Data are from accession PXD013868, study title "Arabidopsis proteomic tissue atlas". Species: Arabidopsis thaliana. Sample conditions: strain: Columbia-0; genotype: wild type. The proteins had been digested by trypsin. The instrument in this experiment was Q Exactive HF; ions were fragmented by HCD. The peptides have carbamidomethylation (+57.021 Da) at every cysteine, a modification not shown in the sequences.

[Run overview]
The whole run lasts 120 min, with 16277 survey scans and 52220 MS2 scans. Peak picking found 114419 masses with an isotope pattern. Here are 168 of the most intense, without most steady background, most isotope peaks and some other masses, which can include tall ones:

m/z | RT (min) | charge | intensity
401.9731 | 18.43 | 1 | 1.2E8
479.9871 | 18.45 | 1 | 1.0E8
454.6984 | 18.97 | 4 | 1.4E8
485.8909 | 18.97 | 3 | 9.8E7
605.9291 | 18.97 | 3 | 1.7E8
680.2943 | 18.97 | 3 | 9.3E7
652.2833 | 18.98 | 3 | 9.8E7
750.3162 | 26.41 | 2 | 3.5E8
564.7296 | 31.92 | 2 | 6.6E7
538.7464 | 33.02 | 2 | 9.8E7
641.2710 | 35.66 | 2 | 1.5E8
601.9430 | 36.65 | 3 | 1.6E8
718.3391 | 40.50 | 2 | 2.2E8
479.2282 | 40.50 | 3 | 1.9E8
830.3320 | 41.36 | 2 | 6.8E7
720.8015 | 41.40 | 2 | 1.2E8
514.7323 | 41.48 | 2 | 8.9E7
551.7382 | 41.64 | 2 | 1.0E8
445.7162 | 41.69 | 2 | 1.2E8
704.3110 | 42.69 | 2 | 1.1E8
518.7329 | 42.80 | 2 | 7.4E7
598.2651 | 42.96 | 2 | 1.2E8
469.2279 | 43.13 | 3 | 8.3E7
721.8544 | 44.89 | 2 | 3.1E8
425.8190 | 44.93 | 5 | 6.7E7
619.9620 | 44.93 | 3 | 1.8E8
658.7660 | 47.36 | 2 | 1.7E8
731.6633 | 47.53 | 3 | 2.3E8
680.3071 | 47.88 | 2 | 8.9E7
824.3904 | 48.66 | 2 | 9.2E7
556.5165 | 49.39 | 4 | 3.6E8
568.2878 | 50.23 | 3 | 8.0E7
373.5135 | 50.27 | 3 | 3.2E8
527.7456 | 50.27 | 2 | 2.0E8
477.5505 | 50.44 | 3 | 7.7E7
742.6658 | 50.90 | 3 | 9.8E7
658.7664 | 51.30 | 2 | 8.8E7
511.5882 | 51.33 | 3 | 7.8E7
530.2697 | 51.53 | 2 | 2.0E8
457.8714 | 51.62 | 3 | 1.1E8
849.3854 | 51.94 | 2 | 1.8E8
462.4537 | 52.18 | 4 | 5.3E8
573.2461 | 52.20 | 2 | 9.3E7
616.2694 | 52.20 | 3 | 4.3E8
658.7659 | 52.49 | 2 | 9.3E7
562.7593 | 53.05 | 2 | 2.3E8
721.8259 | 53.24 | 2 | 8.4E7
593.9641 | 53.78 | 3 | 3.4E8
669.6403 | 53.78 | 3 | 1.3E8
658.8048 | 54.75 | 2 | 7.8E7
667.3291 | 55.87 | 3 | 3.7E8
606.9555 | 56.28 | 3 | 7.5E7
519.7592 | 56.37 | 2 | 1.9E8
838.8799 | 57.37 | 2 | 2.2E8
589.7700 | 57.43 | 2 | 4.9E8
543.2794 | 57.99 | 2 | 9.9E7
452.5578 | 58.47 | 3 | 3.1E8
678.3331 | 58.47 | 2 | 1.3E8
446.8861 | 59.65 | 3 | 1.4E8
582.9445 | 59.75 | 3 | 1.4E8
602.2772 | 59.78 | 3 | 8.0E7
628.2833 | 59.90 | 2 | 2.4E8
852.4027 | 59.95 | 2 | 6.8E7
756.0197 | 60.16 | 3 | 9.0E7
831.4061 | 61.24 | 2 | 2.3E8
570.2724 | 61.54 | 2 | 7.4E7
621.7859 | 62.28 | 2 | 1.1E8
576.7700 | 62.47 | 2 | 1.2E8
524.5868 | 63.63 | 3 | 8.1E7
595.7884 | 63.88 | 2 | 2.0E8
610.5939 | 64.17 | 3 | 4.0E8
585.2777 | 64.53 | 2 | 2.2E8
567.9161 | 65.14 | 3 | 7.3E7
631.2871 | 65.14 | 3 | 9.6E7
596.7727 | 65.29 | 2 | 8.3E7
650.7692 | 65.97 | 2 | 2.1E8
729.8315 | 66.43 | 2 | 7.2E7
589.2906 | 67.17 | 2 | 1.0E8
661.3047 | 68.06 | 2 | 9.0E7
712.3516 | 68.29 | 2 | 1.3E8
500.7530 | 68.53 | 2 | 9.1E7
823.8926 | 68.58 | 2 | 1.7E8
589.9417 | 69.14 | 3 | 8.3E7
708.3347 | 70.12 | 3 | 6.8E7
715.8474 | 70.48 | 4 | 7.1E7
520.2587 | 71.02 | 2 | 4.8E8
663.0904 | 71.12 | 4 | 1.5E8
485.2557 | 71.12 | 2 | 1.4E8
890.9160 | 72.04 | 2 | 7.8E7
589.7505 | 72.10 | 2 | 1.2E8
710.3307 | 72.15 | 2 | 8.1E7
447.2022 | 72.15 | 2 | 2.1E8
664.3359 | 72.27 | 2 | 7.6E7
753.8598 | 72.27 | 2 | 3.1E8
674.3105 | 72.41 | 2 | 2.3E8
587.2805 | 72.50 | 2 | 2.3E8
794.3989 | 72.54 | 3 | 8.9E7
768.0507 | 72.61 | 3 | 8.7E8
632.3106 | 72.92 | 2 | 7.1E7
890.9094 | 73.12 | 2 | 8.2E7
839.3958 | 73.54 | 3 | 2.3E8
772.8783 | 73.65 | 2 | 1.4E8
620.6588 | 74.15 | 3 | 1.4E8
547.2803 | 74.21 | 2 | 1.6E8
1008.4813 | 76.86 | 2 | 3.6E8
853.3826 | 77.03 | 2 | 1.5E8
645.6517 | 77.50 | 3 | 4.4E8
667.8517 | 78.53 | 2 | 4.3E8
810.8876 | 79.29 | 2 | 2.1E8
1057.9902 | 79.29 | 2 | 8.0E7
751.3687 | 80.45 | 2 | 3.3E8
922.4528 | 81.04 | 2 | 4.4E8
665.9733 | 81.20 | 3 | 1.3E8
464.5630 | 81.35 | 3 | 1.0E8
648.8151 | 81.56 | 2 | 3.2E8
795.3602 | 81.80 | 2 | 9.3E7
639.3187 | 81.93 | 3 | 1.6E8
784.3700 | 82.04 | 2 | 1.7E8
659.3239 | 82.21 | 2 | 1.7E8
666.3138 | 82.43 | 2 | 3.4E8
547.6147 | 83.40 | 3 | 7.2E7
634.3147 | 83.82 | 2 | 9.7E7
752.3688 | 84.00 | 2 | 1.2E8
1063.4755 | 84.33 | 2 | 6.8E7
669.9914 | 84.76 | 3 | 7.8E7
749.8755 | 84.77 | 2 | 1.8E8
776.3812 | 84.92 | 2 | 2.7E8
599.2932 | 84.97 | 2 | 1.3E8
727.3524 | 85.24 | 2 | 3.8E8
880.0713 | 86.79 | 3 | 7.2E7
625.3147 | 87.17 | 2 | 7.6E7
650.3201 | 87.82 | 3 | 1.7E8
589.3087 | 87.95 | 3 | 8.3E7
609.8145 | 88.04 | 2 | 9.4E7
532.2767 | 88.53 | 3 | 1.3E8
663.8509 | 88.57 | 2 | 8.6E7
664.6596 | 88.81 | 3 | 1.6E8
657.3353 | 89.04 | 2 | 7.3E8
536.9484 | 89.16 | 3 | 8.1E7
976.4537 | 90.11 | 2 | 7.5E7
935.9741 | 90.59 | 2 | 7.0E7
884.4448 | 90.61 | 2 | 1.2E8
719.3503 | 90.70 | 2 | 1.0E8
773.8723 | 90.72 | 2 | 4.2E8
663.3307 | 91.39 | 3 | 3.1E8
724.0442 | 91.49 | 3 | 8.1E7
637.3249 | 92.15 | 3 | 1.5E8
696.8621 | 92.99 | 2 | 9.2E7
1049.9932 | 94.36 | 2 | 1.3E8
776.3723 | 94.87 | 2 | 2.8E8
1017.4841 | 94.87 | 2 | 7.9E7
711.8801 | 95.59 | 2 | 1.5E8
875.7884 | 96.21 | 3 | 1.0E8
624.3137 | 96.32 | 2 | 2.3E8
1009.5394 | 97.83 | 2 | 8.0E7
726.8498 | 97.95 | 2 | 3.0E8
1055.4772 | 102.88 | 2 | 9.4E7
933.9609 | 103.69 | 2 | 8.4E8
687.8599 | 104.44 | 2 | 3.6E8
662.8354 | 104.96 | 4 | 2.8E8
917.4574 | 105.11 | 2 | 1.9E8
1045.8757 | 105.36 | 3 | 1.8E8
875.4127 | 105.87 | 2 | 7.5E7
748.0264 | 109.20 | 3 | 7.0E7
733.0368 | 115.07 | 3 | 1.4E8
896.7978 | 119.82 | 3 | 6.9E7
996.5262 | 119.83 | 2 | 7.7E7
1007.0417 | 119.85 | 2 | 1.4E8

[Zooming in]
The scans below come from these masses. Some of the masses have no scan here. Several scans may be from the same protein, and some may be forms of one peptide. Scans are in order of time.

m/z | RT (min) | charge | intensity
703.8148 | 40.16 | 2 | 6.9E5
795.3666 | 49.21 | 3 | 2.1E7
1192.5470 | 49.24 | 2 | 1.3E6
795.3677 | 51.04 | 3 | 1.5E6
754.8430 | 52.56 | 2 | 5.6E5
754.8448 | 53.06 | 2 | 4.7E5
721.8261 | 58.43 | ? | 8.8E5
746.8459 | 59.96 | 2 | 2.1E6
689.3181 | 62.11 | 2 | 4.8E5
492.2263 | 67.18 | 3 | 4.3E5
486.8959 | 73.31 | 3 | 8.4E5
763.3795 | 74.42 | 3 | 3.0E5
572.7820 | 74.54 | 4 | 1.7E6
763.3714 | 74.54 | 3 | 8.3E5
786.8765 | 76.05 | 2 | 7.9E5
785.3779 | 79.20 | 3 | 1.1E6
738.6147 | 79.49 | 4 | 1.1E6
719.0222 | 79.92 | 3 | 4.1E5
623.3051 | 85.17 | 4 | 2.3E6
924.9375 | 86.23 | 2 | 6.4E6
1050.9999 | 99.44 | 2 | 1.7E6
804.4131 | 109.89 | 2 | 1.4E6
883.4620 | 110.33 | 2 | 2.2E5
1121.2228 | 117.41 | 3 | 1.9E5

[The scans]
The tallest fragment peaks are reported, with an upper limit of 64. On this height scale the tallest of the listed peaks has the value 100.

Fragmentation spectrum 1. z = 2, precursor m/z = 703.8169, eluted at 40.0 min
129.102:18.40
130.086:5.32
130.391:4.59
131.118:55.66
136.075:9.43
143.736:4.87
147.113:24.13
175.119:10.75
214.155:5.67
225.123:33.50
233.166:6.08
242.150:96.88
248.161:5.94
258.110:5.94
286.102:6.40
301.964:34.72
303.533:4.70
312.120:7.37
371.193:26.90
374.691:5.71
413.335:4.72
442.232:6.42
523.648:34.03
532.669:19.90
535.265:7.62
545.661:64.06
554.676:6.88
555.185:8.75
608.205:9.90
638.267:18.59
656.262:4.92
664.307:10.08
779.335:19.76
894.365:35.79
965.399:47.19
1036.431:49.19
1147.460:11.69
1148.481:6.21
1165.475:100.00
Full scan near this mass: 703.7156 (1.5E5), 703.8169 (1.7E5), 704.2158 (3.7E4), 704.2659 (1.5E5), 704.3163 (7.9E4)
Assignment: LQEAADDECSLR (0.99)
Identified fragments: 175.119 -> y1, 214.155 -> a2, 225.123 -> b2-NH3, 242.150 -> b2, 258.110 -> int. QE, 371.193 -> b3, 442.232 -> b4, 535.265 -> y4, 638.267 -> y11-H2O++, 664.307 -> y5, 779.335 -> y6, 894.365 -> y7, 965.399 -> y8, 1036.431 -> y9, 1147.460 -> y10-H2O, 1165.475 -> y10

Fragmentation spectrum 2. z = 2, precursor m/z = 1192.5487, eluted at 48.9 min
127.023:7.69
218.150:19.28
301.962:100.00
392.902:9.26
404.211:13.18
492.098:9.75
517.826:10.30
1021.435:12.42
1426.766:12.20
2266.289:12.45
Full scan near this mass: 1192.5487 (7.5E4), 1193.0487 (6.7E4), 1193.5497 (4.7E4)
Assignment: SRLEEEYQTQVSGTDQEADAK (0.60); or other (0.40)
Identified fragments: 218.150 -> y2, 404.211 -> y4, 1021.435 -> y10

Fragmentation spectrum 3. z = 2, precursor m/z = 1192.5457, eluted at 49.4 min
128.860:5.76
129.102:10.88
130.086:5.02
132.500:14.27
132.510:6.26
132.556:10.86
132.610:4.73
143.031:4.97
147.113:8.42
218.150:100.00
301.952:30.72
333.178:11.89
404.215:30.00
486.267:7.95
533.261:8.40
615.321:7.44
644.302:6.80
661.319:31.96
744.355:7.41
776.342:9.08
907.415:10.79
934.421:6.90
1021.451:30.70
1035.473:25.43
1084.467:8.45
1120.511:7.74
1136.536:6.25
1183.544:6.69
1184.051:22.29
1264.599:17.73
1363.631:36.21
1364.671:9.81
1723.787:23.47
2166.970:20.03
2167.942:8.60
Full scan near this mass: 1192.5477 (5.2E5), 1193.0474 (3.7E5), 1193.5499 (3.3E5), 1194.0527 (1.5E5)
Assignment: SRLEEEYQTQVSGTDQEADAK (0.99)
Identified fragments: 129.102 -> y1-H2O, 130.086 -> y1-NH3, 147.113 -> y1, 218.150 -> y2, 333.178 -> y3, 404.215 -> y4, 486.267 -> b4, 533.261 -> y5, 615.321 -> b5, 661.319 -> y6, 744.355 -> b6, 776.342 -> y7, 907.415 -> b7, 934.421 -> y9, 1021.451 -> y10, 1035.473 -> b8, 1120.511 -> y11, 1136.536 -> b9, 1183.544 -> p-H2O++, 1184.051 -> p-NH3++, 1264.599 -> b10, 1363.631 -> b11, 1723.787 -> b15, 2166.970 -> b19

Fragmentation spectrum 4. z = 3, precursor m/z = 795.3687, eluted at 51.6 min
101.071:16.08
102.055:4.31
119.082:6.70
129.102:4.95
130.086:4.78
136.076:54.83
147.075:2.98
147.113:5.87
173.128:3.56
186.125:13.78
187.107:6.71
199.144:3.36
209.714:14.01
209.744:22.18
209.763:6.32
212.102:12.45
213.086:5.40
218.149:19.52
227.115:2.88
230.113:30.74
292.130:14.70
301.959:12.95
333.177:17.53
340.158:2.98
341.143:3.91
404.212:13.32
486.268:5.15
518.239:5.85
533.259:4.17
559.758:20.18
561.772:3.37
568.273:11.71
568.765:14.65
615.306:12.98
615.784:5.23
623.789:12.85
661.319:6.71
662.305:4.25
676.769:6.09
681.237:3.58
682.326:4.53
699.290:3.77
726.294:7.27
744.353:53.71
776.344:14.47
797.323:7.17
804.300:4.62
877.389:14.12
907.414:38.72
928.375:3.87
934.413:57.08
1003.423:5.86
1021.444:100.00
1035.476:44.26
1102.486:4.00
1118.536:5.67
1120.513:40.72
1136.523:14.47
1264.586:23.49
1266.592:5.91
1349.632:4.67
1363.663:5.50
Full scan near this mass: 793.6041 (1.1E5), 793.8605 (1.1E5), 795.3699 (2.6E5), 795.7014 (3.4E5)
The same neutral mass as scan 3, at another charge, but 2 min later. The peaks in common include that scan's y3, y4, y5, y6, y7, y9, y10 and y11.
Assignment: SRLEEEYQTQVSGTDQEADAK (0.99)
Identified fragments: 101.071 -> imm. Q, 102.055 -> imm. E, 129.102 -> y1-H2O, 130.086 -> y1-NH3, 136.076 -> imm. Y, 147.113 -> y1, 187.107 -> int. VS, 212.102 -> int. QT-H2O, 218.149 -> y2, 227.115 -> b2-NH3, 230.113 -> int. QT, 292.130 -> int. YQ, 333.177 -> y3, 404.212 -> y4, 486.268 -> b4, 518.239 -> b8++, 533.259 -> y5, 559.758 -> b9-H2O++, 568.765 -> b9++, 615.306 -> b5, 615.784 -> y12-H2O++, 623.789 -> b10-H2O++, 661.319 -> y6, 682.326 -> b11++, 744.353 -> b6, 776.344 -> y7, 877.389 -> y8, 907.414 -> b7, 934.413 -> y9, 1003.423 -> y10-H2O, 1021.444 -> y10, 1035.476 -> b8, 1120.513 -> y11, 1136.523 -> b9, 1264.586 -> b10, 1349.632 -> y13, 1363.663 -> b11

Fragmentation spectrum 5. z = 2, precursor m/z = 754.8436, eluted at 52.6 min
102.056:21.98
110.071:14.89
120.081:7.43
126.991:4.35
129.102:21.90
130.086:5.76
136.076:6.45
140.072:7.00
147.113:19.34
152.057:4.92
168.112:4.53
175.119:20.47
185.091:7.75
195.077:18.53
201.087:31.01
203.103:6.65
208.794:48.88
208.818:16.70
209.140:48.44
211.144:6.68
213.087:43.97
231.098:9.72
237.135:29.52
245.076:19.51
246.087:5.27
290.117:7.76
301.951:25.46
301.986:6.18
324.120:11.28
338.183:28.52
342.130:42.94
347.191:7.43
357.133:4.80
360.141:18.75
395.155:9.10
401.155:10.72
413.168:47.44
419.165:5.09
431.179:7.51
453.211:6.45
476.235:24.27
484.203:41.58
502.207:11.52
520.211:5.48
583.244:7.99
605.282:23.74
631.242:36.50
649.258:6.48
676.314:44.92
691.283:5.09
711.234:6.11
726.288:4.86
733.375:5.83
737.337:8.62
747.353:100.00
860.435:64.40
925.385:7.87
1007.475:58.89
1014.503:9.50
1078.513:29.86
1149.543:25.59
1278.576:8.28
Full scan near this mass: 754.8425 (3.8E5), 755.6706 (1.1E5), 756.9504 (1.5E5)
Assignment: ETEAAM(+15.99)IAAEEAEK (0.99)
Identified fragments: 102.056 -> a1, 129.102 -> y1-H2O, 130.086 -> y1-NH3, 147.113 -> y1, 201.087 -> int. EA, 203.103 -> a2, 213.087 -> b2-H2O, 231.098 -> b2, 290.117 -> int. AAM(+15.99), 342.130 -> b3-H2O, 347.191 -> y3, 360.141 -> b3, 413.168 -> b4-H2O, 431.179 -> b4, 476.235 -> y4, 484.203 -> b5-H2O, 502.207 -> b5, 605.282 -> y5, 631.242 -> b6-H2O, 649.258 -> b6, 676.314 -> y6, 747.353 -> y7, 860.435 -> y8, 1007.475 -> y9, 1078.513 -> y10, 1149.543 -> y11, 1278.576 -> y12

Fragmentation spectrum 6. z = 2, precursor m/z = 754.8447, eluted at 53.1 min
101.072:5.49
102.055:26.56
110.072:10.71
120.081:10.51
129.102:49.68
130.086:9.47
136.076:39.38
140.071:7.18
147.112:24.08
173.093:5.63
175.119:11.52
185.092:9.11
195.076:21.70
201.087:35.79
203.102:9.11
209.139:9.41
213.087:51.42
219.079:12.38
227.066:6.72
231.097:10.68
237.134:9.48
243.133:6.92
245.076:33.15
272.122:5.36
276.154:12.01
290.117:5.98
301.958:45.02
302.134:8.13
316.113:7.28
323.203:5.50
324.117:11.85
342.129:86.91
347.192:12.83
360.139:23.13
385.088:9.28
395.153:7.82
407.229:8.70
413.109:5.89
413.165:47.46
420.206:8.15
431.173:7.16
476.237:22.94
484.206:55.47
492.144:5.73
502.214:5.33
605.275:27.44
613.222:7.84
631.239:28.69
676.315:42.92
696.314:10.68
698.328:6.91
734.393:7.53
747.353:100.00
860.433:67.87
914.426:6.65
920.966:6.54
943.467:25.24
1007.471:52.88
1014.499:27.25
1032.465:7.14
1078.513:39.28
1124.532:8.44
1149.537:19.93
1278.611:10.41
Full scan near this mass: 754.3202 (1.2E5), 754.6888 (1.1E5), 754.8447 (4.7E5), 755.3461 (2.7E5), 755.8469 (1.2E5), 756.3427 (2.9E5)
The same precursor as scan 5. Shared peaks include scan 5's y4, y5, y6, y7, y8, y9, y10 and y11.
Assignment: ETEAAM(+15.99)IAAEEAEK (0.99)
Identified fragments: 102.055 -> a1, 129.102 -> y1-H2O, 130.086 -> y1-NH3, 147.112 -> y1, 173.093 -> int. EA-CO, 201.087 -> int. EA, 203.102 -> a2, 213.087 -> b2-H2O, 219.079 -> int. AM(+15.99), 231.097 -> b2, 272.122 -> int. EAA, 276.154 -> y2, 290.117 -> int. AAM(+15.99), 302.134 -> int. TEA, 342.129 -> b3-H2O, 347.192 -> y3, 360.139 -> b3, 413.165 -> b4-H2O, 431.173 -> b4, 476.237 -> y4, 484.206 -> b5-H2O, 502.214 -> b5, 605.275 -> y5, 631.239 -> b6-H2O, 676.315 -> y6, 747.353 -> y7, 860.433 -> y8, 943.467 -> y9-CH4SO, 1007.471 -> y9, 1078.513 -> y10, 1149.537 -> y11

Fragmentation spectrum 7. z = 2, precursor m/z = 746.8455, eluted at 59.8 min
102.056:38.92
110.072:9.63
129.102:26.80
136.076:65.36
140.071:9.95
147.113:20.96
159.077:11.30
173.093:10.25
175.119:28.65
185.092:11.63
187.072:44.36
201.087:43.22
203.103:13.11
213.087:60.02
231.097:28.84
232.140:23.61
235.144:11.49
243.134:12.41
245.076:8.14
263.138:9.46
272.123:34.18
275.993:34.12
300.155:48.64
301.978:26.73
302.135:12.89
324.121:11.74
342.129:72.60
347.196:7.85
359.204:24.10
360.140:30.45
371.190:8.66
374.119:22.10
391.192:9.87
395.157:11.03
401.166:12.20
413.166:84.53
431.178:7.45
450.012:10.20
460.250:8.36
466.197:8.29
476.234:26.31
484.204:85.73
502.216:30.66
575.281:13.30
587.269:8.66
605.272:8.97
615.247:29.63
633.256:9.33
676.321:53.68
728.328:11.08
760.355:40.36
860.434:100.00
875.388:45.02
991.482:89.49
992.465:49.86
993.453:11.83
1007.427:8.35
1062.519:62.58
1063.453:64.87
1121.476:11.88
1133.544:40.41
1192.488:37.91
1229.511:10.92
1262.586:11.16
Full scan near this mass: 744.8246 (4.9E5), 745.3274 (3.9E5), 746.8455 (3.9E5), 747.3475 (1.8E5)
Relative to scan 5, the neutral mass is about 16.00 Da lighter. Shared peaks include that scan's b4, b5, y1, y3, y4, y5, y6 and y8. Shifted by that mass: scan 5's b6 to 633.256, y9 to 991.482, y10 to 1062.519, y11 to 1133.544, y12 to 1262.586.
Assignment: ETEAAMIAAEEAEK (0.99)
Identified fragments: 102.056 -> a1, 129.102 -> y1-H2O, 147.113 -> y1, 173.093 -> int. EA-CO, 201.087 -> int. EA, 203.103 -> a2, 213.087 -> b2-H2O, 231.097 -> b2, 272.123 -> int. EAA, 302.135 -> int. TEA, 342.129 -> b3-H2O, 347.196 -> y3, 360.140 -> b3, 401.166 -> int. AAEE, 413.166 -> b4-H2O, 431.178 -> b4, 476.234 -> y4, 484.204 -> b5-H2O, 502.216 -> b5, 587.269 -> y5-H2O, 605.272 -> y5, 615.247 -> b6-H2O, 633.256 -> b6, 676.321 -> y6, 728.328 -> b7-H2O, 860.434 -> y8, 991.482 -> y9, 1062.519 -> y10, 1133.544 -> y11, 1262.586 -> y12

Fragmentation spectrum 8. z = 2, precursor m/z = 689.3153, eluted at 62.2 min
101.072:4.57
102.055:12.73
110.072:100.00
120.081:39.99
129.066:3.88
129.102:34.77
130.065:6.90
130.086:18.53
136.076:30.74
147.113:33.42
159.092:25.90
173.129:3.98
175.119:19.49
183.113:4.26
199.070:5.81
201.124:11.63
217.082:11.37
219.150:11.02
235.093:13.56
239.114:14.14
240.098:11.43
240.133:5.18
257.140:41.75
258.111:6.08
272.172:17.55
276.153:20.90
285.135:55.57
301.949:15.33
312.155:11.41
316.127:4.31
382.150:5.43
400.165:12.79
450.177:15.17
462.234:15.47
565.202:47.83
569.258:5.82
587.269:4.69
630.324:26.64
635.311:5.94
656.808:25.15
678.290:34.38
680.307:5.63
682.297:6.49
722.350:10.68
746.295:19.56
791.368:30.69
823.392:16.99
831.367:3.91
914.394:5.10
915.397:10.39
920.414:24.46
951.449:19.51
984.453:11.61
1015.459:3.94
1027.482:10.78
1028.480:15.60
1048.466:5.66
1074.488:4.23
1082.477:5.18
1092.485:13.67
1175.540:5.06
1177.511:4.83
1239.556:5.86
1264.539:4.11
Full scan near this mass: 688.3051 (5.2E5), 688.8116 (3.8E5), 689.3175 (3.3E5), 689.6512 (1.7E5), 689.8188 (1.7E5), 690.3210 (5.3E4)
Assignment: LSEQELIDCDR (0.99)
Identified fragments: 101.072 -> imm. Q, 102.055 -> imm. E, 173.129 -> a2, 175.119 -> y1, 183.113 -> b2-H2O, 201.124 -> b2, 312.155 -> b3-H2O, 450.177 -> y3, 565.202 -> y4, 569.258 -> b5-H2O, 587.269 -> b5, 678.290 -> y5, 680.307 -> p-H2O++, 791.368 -> y6, 920.414 -> y7, 1048.466 -> y8, 1177.511 -> y9, 1264.539 -> y10

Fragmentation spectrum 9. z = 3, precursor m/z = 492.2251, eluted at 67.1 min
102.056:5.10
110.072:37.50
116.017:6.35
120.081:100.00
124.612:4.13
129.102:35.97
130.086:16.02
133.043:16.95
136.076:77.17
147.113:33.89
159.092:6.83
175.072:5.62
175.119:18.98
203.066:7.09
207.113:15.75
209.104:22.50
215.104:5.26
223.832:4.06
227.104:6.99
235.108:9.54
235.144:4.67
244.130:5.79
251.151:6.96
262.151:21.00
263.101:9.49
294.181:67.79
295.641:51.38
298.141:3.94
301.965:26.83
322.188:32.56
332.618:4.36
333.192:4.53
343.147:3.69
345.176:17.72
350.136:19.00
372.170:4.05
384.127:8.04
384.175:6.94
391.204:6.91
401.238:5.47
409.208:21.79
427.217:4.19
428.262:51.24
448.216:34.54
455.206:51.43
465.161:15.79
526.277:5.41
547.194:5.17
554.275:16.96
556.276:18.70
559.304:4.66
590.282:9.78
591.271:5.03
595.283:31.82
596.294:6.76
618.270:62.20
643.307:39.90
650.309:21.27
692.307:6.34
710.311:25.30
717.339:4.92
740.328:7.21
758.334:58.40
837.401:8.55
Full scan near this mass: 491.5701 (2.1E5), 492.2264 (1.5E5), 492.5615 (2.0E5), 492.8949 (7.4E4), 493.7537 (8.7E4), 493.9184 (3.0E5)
Assignment: VM(+15.99)HAYVDSFDFK (0.99)
Identified fragments: 110.072 -> imm. H, 120.081 -> imm. F, 129.102 -> y1-H2O, 130.086 -> y1-NH3, 136.076 -> imm. Y, 147.113 -> y1, 175.072 -> int. DS-CO, 203.066 -> int. DS, 207.113 -> int. AY-CO, 209.104 -> int. HA, 215.104 -> int. VD, 235.108 -> int. AY, 263.101 -> int. FD, 294.181 -> y2, 350.136 -> int. DSF, 372.170 -> int. HAY, 409.208 -> y3, 455.206 -> b4, 465.161 -> int. DSFD, 554.275 -> b5-CH4SO, 556.276 -> y4, 618.270 -> b5, 643.307 -> y5, 717.339 -> b6, 740.328 -> y6-H2O, 758.334 -> y6

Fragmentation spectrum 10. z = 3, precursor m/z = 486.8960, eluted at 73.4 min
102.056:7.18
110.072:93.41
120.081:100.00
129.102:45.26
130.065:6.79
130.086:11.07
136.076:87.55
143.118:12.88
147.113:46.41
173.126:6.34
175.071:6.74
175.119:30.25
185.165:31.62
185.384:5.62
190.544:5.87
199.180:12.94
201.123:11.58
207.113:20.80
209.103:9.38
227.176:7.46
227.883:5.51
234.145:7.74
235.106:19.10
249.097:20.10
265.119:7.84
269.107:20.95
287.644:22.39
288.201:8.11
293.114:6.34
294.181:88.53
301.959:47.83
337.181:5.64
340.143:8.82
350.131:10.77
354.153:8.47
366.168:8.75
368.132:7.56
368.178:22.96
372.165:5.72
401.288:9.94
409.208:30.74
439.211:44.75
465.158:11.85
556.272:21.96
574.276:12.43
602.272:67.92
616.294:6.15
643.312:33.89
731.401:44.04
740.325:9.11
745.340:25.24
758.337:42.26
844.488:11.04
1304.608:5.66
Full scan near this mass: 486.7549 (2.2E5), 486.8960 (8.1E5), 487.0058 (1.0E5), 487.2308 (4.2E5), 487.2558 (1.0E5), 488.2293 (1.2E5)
Compared with scan 9, the neutral mass is about 15.99 Da lighter. Recurring here: that scan's y1, y2, y3, y4, y5 and y6. Shifted by that mass: that scan's b4 to 439.211, b5 to 602.272.
Assignment: VMHAYVDSFDFK (0.99)
Identified fragments: 110.072 -> imm. H, 120.081 -> imm. F, 129.102 -> y1-H2O, 130.086 -> y1-NH3, 136.076 -> imm. Y, 147.113 -> y1, 207.113 -> int. AY-CO, 209.103 -> int. HA, 235.106 -> int. AY, 269.107 -> int. MH, 294.181 -> y2, 340.143 -> int. MHA, 368.178 -> b3, 372.165 -> int. HAY, 409.208 -> y3, 439.211 -> b4, 556.272 -> y4, 602.272 -> b5, 643.312 -> y5, 740.325 -> y6-H2O, 758.337 -> y6

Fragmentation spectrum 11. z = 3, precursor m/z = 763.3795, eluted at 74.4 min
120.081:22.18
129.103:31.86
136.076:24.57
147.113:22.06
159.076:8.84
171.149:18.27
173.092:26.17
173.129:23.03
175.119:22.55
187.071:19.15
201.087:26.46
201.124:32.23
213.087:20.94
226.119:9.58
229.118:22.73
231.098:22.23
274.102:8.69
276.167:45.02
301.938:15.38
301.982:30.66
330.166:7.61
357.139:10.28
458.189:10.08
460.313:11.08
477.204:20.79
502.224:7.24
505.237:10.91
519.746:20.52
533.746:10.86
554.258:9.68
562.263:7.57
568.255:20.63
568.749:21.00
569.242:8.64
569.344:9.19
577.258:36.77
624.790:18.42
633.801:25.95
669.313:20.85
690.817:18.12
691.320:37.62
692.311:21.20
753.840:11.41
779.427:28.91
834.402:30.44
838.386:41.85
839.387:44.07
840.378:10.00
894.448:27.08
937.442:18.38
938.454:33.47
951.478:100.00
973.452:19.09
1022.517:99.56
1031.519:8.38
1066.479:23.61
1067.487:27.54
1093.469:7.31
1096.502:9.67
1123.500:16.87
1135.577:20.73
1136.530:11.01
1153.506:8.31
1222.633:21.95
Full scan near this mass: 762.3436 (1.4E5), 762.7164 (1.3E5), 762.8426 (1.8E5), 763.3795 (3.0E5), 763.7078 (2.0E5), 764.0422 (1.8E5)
Assignment: AEKDHEENLSLAGDGFDTVIK (0.90)
Identified fragments: 120.081 -> imm. F, 129.103 -> y1-H2O, 147.113 -> y1, 173.092 -> a2, 173.129 -> int. LS-CO, 201.087 -> b2, 201.124 -> int. LS, 460.313 -> y4, 477.204 -> b8++, 533.746 -> b9++, 568.255 -> b10-H2O++, 568.749 -> b10-NH3++, 577.258 -> b10++, 624.790 -> b11-H2O++, 633.801 -> b11++, 669.313 -> b12++, 779.427 -> y7, 894.448 -> y8, 951.478 -> y9, 1022.517 -> y10, 1066.479 -> b9, 1067.487 -> b9 M+1, 1153.506 -> b10, 1222.633 -> y12
Probable co-eluting peptide: SGPDTEVFWNDTR, 2+, precursor 762.34. Ions: 175.119 -> y1, 276.167 -> y2, 357.139 -> b4, 458.189 -> b5, 505.237 -> y4, 691.320 -> y5, 838.386 -> y6

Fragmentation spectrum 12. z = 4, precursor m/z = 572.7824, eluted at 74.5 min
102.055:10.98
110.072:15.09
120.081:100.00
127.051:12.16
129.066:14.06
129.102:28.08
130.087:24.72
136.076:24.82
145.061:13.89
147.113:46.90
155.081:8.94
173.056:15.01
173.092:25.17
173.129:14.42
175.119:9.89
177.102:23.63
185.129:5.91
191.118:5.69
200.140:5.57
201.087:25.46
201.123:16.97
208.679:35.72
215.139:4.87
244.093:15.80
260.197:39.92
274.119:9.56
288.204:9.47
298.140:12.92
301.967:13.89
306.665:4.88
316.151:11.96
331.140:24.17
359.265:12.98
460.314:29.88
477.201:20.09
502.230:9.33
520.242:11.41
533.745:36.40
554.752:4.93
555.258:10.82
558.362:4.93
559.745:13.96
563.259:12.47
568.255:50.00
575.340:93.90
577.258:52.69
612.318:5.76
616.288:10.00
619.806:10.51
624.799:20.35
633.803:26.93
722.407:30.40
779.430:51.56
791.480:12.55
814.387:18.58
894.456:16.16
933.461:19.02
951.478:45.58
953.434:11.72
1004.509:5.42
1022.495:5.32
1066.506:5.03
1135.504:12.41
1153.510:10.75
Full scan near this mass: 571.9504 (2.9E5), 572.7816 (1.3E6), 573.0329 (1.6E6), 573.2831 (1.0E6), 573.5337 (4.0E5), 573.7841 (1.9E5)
Same neutral mass as scan 11, at another charge and at about the same time. The peaks in common include that scan's b10, b10++, b11++, y1, y4, y7, y8 and y9.
Assignment: AEKDHEENLSLAGDGFDTVIK (0.99)
Identified fragments: 102.055 -> imm. E, 110.072 -> imm. H, 120.081 -> imm. F, 129.066 -> int. AG, 129.102 -> y1-H2O, 130.087 -> y1-NH3, 145.061 -> int. GD-CO, 147.113 -> y1, 173.056 -> int. GD, 173.092 -> a2, 173.129 -> int. LS-CO, 185.129 -> int. LA, 201.087 -> b2, 201.123 -> int. LS, 244.093 -> int. EN, 260.197 -> y2, 298.140 -> int. DTV-H2O, 316.151 -> int. DTV, 359.265 -> y3, 460.314 -> y4, 477.201 -> b8++, 533.745 -> b9++, 563.259 -> b5-H2O, 568.255 -> b10-H2O++, 575.340 -> y5, 577.258 -> b10++, 624.799 -> b11-H2O++, 633.803 -> b11++, 722.407 -> y6, 779.430 -> y7, 894.456 -> y8, 933.461 -> y9-H2O, 951.478 -> y9, 1004.509 -> y10-H2O, 1135.504 -> b10-H2O, 1153.510 -> b10

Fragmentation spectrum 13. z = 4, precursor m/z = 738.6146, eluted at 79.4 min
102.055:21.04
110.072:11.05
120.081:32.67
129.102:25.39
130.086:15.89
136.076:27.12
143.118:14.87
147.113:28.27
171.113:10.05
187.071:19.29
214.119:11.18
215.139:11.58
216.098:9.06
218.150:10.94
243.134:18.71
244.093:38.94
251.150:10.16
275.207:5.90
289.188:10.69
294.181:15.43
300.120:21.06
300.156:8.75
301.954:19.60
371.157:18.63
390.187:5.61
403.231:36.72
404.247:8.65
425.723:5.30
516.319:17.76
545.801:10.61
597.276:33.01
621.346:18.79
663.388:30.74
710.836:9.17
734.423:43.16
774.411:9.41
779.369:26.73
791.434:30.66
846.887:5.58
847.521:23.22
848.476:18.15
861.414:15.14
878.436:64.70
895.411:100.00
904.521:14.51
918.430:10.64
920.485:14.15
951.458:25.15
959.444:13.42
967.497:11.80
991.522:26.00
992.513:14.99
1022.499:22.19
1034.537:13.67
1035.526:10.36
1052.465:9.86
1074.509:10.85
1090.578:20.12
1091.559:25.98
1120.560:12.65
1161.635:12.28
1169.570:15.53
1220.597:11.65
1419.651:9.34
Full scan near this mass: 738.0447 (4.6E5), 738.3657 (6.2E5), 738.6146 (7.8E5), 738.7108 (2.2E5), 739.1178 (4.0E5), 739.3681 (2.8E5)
Assignment: IEHLQLLGEGAPSDASYFASTETEEKK picked at isotope +1 (0.99)
Identified fragments: 102.055 -> imm. E, 110.072 -> imm. H, 120.081 -> imm. F, 129.102 -> y1-H2O, 130.086 -> y1-NH3, 136.076 -> imm. Y, 143.118 -> int. LG-CO, 147.113 -> y1, 171.113 -> int. LG, 187.071 -> int. GE, 215.139 -> a2, 243.134 -> b2, 244.093 -> int. GEG, 251.150 -> int. HL, 275.207 -> y2, 300.120 -> int. PSD, 300.156 -> int. LGE, 371.157 -> int. APSD, 404.247 -> y3, 545.801 -> b10++, 597.276 -> y16+++, 621.346 -> b5, 734.423 -> b6, 846.887 -> y15++, 895.411 -> y16++, 904.521 -> b8, 951.458 -> y8, 959.444 -> y18++, 1022.499 -> y9, 1052.465 -> y20++, 1090.578 -> b10, 1161.635 -> b11, 1169.570 -> y10, 1220.597 -> y23-H2O++, 1419.651 -> y12

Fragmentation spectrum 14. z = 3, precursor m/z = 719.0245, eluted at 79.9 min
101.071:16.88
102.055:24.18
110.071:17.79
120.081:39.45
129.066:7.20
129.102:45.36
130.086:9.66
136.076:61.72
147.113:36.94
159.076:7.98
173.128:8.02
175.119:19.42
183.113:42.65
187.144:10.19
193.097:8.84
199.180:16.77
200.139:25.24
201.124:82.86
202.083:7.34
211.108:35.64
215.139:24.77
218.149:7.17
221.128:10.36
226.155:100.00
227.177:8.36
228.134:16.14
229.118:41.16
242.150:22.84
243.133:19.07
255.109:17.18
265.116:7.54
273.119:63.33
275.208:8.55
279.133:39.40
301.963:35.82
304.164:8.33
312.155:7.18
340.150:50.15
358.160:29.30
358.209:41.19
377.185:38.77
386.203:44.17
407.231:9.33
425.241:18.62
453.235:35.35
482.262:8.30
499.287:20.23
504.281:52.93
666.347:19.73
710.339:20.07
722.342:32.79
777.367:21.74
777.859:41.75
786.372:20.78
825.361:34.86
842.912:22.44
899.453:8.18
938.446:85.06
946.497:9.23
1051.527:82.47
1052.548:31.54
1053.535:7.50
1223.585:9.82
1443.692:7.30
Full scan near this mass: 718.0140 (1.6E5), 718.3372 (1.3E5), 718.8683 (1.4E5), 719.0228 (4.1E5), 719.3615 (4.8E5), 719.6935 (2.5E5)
Assignment: EVELLQGYSNNEIDEFKK (0.99)
Identified fragments: 101.071 -> imm. Q, 102.055 -> a1, 120.081 -> imm. F, 129.102 -> y1-H2O, 130.086 -> y1-NH3, 136.076 -> imm. Y, 147.113 -> y1, 201.124 -> a2, 211.108 -> b2-H2O, 229.118 -> b2, 275.208 -> y2, 340.150 -> b3-H2O, 358.160 -> b3, 453.235 -> b4-H2O, 666.347 -> y5, 722.342 -> y12++, 777.367 -> y13-H2O++, 777.859 -> y13-NH3++, 786.372 -> y13++, 842.912 -> y14++, 899.453 -> y15++, 1223.585 -> y10, 1443.692 -> y12
Probable co-eluting peptide: ASNILLDESFEAK, 2+, precursor 718.87. Ions: 159.076 -> b2, 218.149 -> y2, 273.119 -> b3, 386.203 -> b4, 499.287 -> b5, 710.339 -> y6, 825.361 -> y7, 938.446 -> y8, 1051.527 -> y9

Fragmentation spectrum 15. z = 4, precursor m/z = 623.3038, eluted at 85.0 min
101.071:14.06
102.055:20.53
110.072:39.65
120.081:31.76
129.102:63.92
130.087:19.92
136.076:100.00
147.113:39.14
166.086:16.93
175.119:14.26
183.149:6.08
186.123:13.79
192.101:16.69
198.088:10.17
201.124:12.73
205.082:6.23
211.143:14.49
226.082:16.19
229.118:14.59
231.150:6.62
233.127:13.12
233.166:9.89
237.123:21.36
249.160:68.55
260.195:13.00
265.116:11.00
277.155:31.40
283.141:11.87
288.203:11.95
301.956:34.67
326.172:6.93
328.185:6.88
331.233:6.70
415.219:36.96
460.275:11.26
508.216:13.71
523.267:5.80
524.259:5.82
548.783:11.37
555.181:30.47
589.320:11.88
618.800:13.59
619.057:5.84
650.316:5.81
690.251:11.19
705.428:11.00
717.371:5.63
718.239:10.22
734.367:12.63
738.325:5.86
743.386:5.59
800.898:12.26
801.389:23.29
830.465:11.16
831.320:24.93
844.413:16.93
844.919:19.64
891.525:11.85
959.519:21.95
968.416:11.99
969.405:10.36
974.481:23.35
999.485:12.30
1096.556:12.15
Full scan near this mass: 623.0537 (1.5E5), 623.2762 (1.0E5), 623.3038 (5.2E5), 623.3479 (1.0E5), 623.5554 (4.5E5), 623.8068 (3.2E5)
Assignment: QNNGKPYSDELFHELQEEAIK picked at isotope +1 (0.90); or QNN(+0.98)GKPYSDELFHELQEEAIK (0.10)
A deamidated peptide is hard to tell from a heavier isotope of the unmodified one.
Identified fragments for the first candidate: 101.071 -> a1, 102.055 -> imm. E, 110.072 -> imm. H, 120.081 -> imm. F, 129.102 -> y1-H2O, 130.087 -> y1-NH3, 136.076 -> imm. Y, 147.113 -> y1, 186.123 -> int. GK, 226.082 -> b2-NH3, 260.195 -> y2, 331.233 -> y3, 415.219 -> y10+++, 460.275 -> y4, 524.259 -> b5-H2O, 548.783 -> y9++, 589.320 -> y5, 618.800 -> p-NH3++++, 717.371 -> y6, 734.367 -> y12-H2O++, 743.386 -> y12++, 800.898 -> y13++, 830.465 -> y7, 844.413 -> y14++, 844.919 -> y14++ M+1, 959.519 -> y8, 974.481 -> y16++, 1096.556 -> y9

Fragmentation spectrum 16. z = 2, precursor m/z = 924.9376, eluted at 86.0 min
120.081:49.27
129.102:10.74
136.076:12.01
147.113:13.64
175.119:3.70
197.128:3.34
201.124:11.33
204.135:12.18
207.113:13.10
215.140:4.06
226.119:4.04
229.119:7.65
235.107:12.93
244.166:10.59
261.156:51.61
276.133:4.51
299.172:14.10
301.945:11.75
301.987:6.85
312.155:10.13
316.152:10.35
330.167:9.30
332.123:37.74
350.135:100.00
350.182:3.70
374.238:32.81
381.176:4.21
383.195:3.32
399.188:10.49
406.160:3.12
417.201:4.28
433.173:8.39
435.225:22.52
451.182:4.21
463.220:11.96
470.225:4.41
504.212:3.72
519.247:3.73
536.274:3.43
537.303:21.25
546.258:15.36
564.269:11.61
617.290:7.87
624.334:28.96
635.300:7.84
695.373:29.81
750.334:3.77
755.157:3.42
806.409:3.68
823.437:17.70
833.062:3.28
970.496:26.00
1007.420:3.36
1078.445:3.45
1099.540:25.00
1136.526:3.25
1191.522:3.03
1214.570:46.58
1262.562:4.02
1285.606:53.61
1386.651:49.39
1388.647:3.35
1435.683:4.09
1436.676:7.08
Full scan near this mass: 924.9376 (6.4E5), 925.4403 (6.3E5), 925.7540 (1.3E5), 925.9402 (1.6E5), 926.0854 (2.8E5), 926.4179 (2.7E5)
Assignment: FSDLTADEFQASYLGGK (0.99)
Identified fragments: 120.081 -> imm. F, 129.102 -> y1-H2O, 136.076 -> imm. Y, 147.113 -> y1, 197.128 -> int. LT-H2O, 201.124 -> int. DL-CO, 204.135 -> y2, 207.113 -> a2, 215.140 -> int. LT, 229.119 -> int. DL, 235.107 -> b2, 261.156 -> y3, 276.133 -> int. FQ, 312.155 -> int. DLT-H2O, 316.152 -> int. SDL, 330.167 -> int. DLT, 332.123 -> b3-H2O, 350.135 -> b3, 374.238 -> y4, 417.201 -> int. SDLT, 435.225 -> a4, 463.220 -> b4, 536.274 -> a5, 537.303 -> y5, 546.258 -> b5-H2O, 564.269 -> b5, 617.290 -> b6-H2O, 624.334 -> y6, 635.300 -> b6, 695.373 -> y7, 750.334 -> b7, 806.409 -> y8-NH3, 823.437 -> y8, 970.496 -> y9, 1099.540 -> y10, 1214.570 -> y11, 1285.606 -> y12, 1386.651 -> y13

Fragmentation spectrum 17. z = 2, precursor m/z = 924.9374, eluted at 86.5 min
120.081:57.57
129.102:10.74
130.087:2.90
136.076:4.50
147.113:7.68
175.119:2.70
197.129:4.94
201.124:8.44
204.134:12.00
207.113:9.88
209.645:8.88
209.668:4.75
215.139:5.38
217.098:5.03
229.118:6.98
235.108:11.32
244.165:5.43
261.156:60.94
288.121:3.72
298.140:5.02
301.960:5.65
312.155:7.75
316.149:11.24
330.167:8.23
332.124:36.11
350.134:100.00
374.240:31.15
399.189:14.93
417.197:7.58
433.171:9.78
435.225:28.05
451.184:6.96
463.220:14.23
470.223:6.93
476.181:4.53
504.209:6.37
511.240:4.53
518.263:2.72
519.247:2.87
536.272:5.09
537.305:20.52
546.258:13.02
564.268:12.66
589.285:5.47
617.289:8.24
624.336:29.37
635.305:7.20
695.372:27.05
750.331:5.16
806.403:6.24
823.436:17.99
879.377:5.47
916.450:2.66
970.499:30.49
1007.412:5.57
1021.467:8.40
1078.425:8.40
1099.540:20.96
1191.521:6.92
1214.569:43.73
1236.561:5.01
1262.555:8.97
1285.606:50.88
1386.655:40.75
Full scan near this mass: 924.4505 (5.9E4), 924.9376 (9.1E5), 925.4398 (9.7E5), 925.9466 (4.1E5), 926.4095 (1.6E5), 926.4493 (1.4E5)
Same precursor as scan 16. The peaks in common include that scan's y6, y7, y8, y9, y10, y11, y12 and y13.
Assignment: FSDLTADEFQASYLGGK (0.99)
Identified fragments: 120.081 -> imm. F, 129.102 -> y1-H2O, 130.087 -> y1-NH3, 136.076 -> imm. Y, 147.113 -> y1, 197.129 -> int. LT-H2O, 201.124 -> int. DL-CO, 204.134 -> y2, 207.113 -> a2, 215.139 -> int. LT, 217.098 -> b2-H2O, 229.118 -> int. DL, 235.108 -> b2, 261.156 -> y3, 288.121 -> int. TAD, 298.140 -> int. SDL-H2O, 312.155 -> int. DLT-H2O, 316.149 -> int. SDL, 330.167 -> int. DLT, 332.124 -> b3-H2O, 350.134 -> b3, 374.240 -> y4, 417.197 -> int. SDLT, 435.225 -> a4, 463.220 -> b4, 536.272 -> a5, 537.305 -> y5, 546.258 -> b5-H2O, 564.268 -> b5, 617.289 -> b6-H2O, 624.336 -> y6, 635.305 -> b6, 695.372 -> y7, 750.331 -> b7, 806.403 -> y8-NH3, 823.436 -> y8, 879.377 -> b8, 970.499 -> y9, 1099.540 -> y10, 1214.569 -> y11, 1285.606 -> y12, 1386.655 -> y13

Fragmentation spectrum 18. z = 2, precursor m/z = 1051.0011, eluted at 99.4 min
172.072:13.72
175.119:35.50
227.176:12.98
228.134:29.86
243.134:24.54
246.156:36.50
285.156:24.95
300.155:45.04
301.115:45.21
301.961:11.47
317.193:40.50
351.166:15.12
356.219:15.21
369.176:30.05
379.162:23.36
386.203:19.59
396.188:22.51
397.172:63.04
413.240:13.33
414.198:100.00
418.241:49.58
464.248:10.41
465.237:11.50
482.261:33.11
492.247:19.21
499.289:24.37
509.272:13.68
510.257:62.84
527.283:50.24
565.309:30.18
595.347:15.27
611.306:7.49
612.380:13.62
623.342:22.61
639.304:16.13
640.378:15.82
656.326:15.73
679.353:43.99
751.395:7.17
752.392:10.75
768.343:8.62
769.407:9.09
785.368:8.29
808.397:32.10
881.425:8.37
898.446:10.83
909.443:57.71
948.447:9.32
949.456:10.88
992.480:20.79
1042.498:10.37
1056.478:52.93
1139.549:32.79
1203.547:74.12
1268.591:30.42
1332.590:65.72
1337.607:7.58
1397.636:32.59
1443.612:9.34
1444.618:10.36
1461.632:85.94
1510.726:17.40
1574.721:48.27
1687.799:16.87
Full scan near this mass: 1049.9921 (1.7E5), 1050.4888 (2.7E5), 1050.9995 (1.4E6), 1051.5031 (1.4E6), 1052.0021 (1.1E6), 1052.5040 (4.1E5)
Assignment: LNGELLEEFM(+15.99)TENFTAAR (0.95)
Identified fragments: 172.072 -> int. NG, 175.119 -> y1, 227.176 -> int. LL, 228.134 -> b2, 243.134 -> int. EL, 246.156 -> y2, 285.156 -> b3, 300.155 -> int. GEL, 301.115 -> int. NGE, 317.193 -> y3, 356.219 -> int. ELL, 386.203 -> a4, 396.188 -> b4-H2O, 397.172 -> b4-NH3, 413.240 -> int. GELL, 414.198 -> b4, 418.241 -> y4, 499.289 -> a5, 509.272 -> b5-H2O, 510.257 -> b5-NH3, 527.283 -> b5, 565.309 -> y5, 623.342 -> b6-NH3, 679.353 -> y6, 751.395 -> b7-H2O, 769.407 -> b7, 808.397 -> y7, 881.425 -> b8-NH3, 898.446 -> b8, 909.443 -> y8, 992.480 -> y9-CH4SO, 1056.478 -> y9, 1139.549 -> y10-CH4SO, 1203.547 -> y10, 1268.591 -> y11-CH4SO, 1332.590 -> y11, 1397.636 -> y12-CH4SO, 1443.612 -> y12-H2O, 1444.618 -> y12-NH3, 1461.632 -> y12, 1510.726 -> y13-CH4SO, 1574.721 -> y13, 1687.799 -> y14

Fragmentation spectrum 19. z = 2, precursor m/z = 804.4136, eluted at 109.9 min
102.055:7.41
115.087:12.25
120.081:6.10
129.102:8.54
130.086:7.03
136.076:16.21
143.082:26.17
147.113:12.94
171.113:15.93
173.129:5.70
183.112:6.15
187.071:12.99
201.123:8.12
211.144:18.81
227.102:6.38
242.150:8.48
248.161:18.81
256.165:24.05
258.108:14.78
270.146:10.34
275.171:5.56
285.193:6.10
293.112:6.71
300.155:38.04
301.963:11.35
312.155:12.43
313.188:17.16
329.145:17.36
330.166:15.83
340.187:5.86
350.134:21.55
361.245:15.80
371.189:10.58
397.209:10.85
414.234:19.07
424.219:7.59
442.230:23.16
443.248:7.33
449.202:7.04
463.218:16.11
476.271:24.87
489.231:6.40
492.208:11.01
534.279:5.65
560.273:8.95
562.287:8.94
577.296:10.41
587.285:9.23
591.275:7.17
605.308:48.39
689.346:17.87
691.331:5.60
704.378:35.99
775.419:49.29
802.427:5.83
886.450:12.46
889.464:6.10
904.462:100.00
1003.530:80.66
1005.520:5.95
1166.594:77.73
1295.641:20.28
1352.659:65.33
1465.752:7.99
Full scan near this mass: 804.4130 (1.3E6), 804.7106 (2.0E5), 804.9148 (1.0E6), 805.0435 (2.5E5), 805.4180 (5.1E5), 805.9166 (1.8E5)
Assignment: AALGEYVEAVEDLTK (0.99)
Identified fragments: 102.055 -> imm. E, 115.087 -> a2, 129.102 -> y1-H2O, 130.086 -> y1-NH3, 136.076 -> imm. Y, 143.082 -> b2, 147.113 -> y1, 171.113 -> int. LG, 187.071 -> int. GE, 242.150 -> int. ALG, 248.161 -> y2, 256.165 -> b3, 285.193 -> a4, 293.112 -> int. EY, 300.155 -> int. LGE, 312.155 -> int. DLT-H2O, 313.188 -> b4, 330.166 -> int. DLT, 350.134 -> int. GEY, 361.245 -> y3, 371.189 -> int. ALGE, 414.234 -> a5, 424.219 -> b5-H2O, 442.230 -> b5, 449.202 -> int. GEYV, 463.218 -> int. LGEY, 476.271 -> y4, 587.285 -> b6-H2O, 605.308 -> y5, 704.378 -> y6, 775.419 -> y7, 886.450 -> y8-H2O, 904.462 -> y8, 1003.530 -> y9, 1166.594 -> y10, 1295.641 -> y11, 1352.659 -> y12, 1465.752 -> y13

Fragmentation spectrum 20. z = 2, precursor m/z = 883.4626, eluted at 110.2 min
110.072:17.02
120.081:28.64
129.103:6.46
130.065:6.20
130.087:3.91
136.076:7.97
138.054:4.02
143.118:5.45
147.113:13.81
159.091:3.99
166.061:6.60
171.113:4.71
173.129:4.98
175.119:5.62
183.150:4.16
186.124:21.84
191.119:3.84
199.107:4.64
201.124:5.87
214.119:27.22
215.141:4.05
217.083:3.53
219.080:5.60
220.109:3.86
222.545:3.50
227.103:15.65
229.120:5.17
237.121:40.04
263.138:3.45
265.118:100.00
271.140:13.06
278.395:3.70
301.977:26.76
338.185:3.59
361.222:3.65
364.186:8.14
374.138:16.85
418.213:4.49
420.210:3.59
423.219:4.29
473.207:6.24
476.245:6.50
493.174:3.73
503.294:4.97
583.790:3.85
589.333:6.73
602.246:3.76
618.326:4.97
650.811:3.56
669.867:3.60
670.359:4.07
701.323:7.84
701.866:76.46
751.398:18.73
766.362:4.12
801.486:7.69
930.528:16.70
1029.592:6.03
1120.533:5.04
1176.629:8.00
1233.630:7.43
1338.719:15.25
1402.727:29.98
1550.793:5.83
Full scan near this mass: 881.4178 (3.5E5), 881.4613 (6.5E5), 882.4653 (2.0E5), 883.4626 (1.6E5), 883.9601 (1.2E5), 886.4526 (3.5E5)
Assignment: TYVPEM(+15.99)VEVLIDSVR (0.90)
Identified fragments: 136.076 -> imm. Y, 175.119 -> y1, 199.107 -> int. PE-CO, 201.124 -> int. VE-CO, 227.103 -> int. PE, 229.120 -> int. VE, 237.121 -> a2, 263.138 -> int. YV, 265.118 -> b2, 361.222 -> y3, 364.186 -> b3, 374.138 -> int. PEM(+15.99), 473.207 -> int. VPEM(+15.99), 476.245 -> y4, 589.333 -> y5, 602.246 -> int. PEM(+15.99)VE, 669.867 -> y12-CH4SO++, 701.866 -> y12++, 751.398 -> y13++, 801.486 -> y7, 930.528 -> y8, 1029.592 -> y9, 1176.629 -> y10, 1338.719 -> y12-CH4SO, 1402.727 -> y12

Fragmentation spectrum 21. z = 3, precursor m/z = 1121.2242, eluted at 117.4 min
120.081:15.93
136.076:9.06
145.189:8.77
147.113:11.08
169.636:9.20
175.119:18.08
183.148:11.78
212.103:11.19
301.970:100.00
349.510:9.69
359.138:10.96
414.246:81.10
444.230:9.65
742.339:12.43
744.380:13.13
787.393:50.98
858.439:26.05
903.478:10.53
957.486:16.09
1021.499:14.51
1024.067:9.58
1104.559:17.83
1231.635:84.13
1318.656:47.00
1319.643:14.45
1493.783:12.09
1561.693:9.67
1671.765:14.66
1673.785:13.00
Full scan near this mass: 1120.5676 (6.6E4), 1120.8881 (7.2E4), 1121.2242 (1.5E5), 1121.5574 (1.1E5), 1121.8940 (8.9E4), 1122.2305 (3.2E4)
Assignment: NPM(+15.99)GFLLEAIHSAGYSGPLASPLYAPESALDR picked at isotope +1 (0.90)
Identified fragments: 120.081 -> imm. F, 136.076 -> imm. Y, 175.119 -> y1, 212.103 -> b2, 359.138 -> b3, 787.393 -> y7, 858.439 -> y8, 1021.499 -> y9, 1231.635 -> y11, 1318.656 -> y12

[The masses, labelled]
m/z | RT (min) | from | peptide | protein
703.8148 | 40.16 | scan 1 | LQEAADDECSLR | At1g12150
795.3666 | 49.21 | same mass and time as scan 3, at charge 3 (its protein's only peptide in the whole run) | SRLEEEYQTQVSGTDQEADAK | hypothetical protein (A0A7G2F3R8) (rests on one peptide)
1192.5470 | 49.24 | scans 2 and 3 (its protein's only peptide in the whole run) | SRLEEEYQTQVSGTDQEADAK | hypothetical protein (A0A7G2F3R8) (rests on one peptide)
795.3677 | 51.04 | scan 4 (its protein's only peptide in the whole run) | SRLEEEYQTQVSGTDQEADAK | hypothetical protein (A0A7G2F3R8) (rests on one peptide)
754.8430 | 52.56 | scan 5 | ETEAAM(+15.99)IAAEEAEK | At1g12150
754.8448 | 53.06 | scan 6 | ETEAAM(+15.99)IAAEEAEK | At1g12150
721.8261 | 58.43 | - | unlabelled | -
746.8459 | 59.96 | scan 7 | ETEAAMIAAEEAEK | At1g12150
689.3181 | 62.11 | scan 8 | LSEQELIDCDR | RDL3
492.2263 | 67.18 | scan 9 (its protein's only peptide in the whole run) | VM(+15.99)HAYVDSFDFK | BIG1 (rests on one peptide)
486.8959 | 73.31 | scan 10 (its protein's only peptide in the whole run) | VMHAYVDSFDFK | BIG1 (rests on one peptide)
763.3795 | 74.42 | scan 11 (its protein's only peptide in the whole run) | AEKDHEENLSLAGDGFDTVIK | PER50 (rests on one peptide)
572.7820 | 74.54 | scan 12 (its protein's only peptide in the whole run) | AEKDHEENLSLAGDGFDTVIK | PER50 (rests on one peptide)
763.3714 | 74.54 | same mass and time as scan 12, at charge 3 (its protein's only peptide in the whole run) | AEKDHEENLSLAGDGFDTVIK | PER50 (rests on one peptide)
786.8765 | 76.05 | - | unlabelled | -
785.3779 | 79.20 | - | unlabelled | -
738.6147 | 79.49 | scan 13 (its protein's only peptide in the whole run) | IEHLQLLGEGAPSDASYFASTETEEKK picked at isotope +1 | BIG1 (rests on one peptide)
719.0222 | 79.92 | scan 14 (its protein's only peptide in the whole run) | EVELLQGYSNNEIDEFKK | IAN9 (rests on one peptide)
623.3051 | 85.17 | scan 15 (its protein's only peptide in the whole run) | QNNGKPYSDELFHELQEEAIK picked at isotope +1 | IAN9 (rests on one peptide)
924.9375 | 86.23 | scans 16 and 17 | FSDLTADEFQASYLGGK | RDL3
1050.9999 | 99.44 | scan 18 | LNGELLEEFM(+15.99)TENFTAAR | MPPalpha1
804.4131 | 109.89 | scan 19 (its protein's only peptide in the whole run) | AALGEYVEAVEDLTK | SRFR1 (rests on one peptide)
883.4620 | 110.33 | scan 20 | TYVPEM(+15.99)VEVLIDSVR | MPPalpha1 (or a close relative)
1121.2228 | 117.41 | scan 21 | NPM(+15.99)GFLLEAIHSAGYSGPLASPLYAPESALDR picked at isotope +1 | MPPalpha1

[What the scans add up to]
- Scans 1, 5, 6 and 7: 2 peptides of WEB family protein At1g12150 (At1g12150, Q9FWW5). These scans cover residues 314-325 and 398-411 of its 548 residues.
- Scans 8, 16 and 17: 2 peptides of Probable cysteine protease RDL3 (RDL3, Q9LXW3). These scans cover residues 90-106 and 175-185 of its 376 residues.
- Scans 9, 10 and 13: 2 peptides of Brefeldin A-inhibited guanine nucleotide-exchange protein 1 (BIG1, F4JSZ5). These scans cover residues 603-614 and 901-927 of its 1687 residues.
- Scans 14 and 15: 2 peptides of Immune-associated nucleotide-binding protein 9 (IAN9, F4HT21). These scans cover residues 214-234 and 241-258 of its 342 residues.
- Scans 18, 20 and 21: 3 peptides of Probable mitochondrial-processing peptidase subunit alpha-1, mitochondrial (MPPalpha1, Q9ZU25). These scans cover residues 168-182 and 208-257 of its 503 residues. 1 of the peptides could also come from a close relative.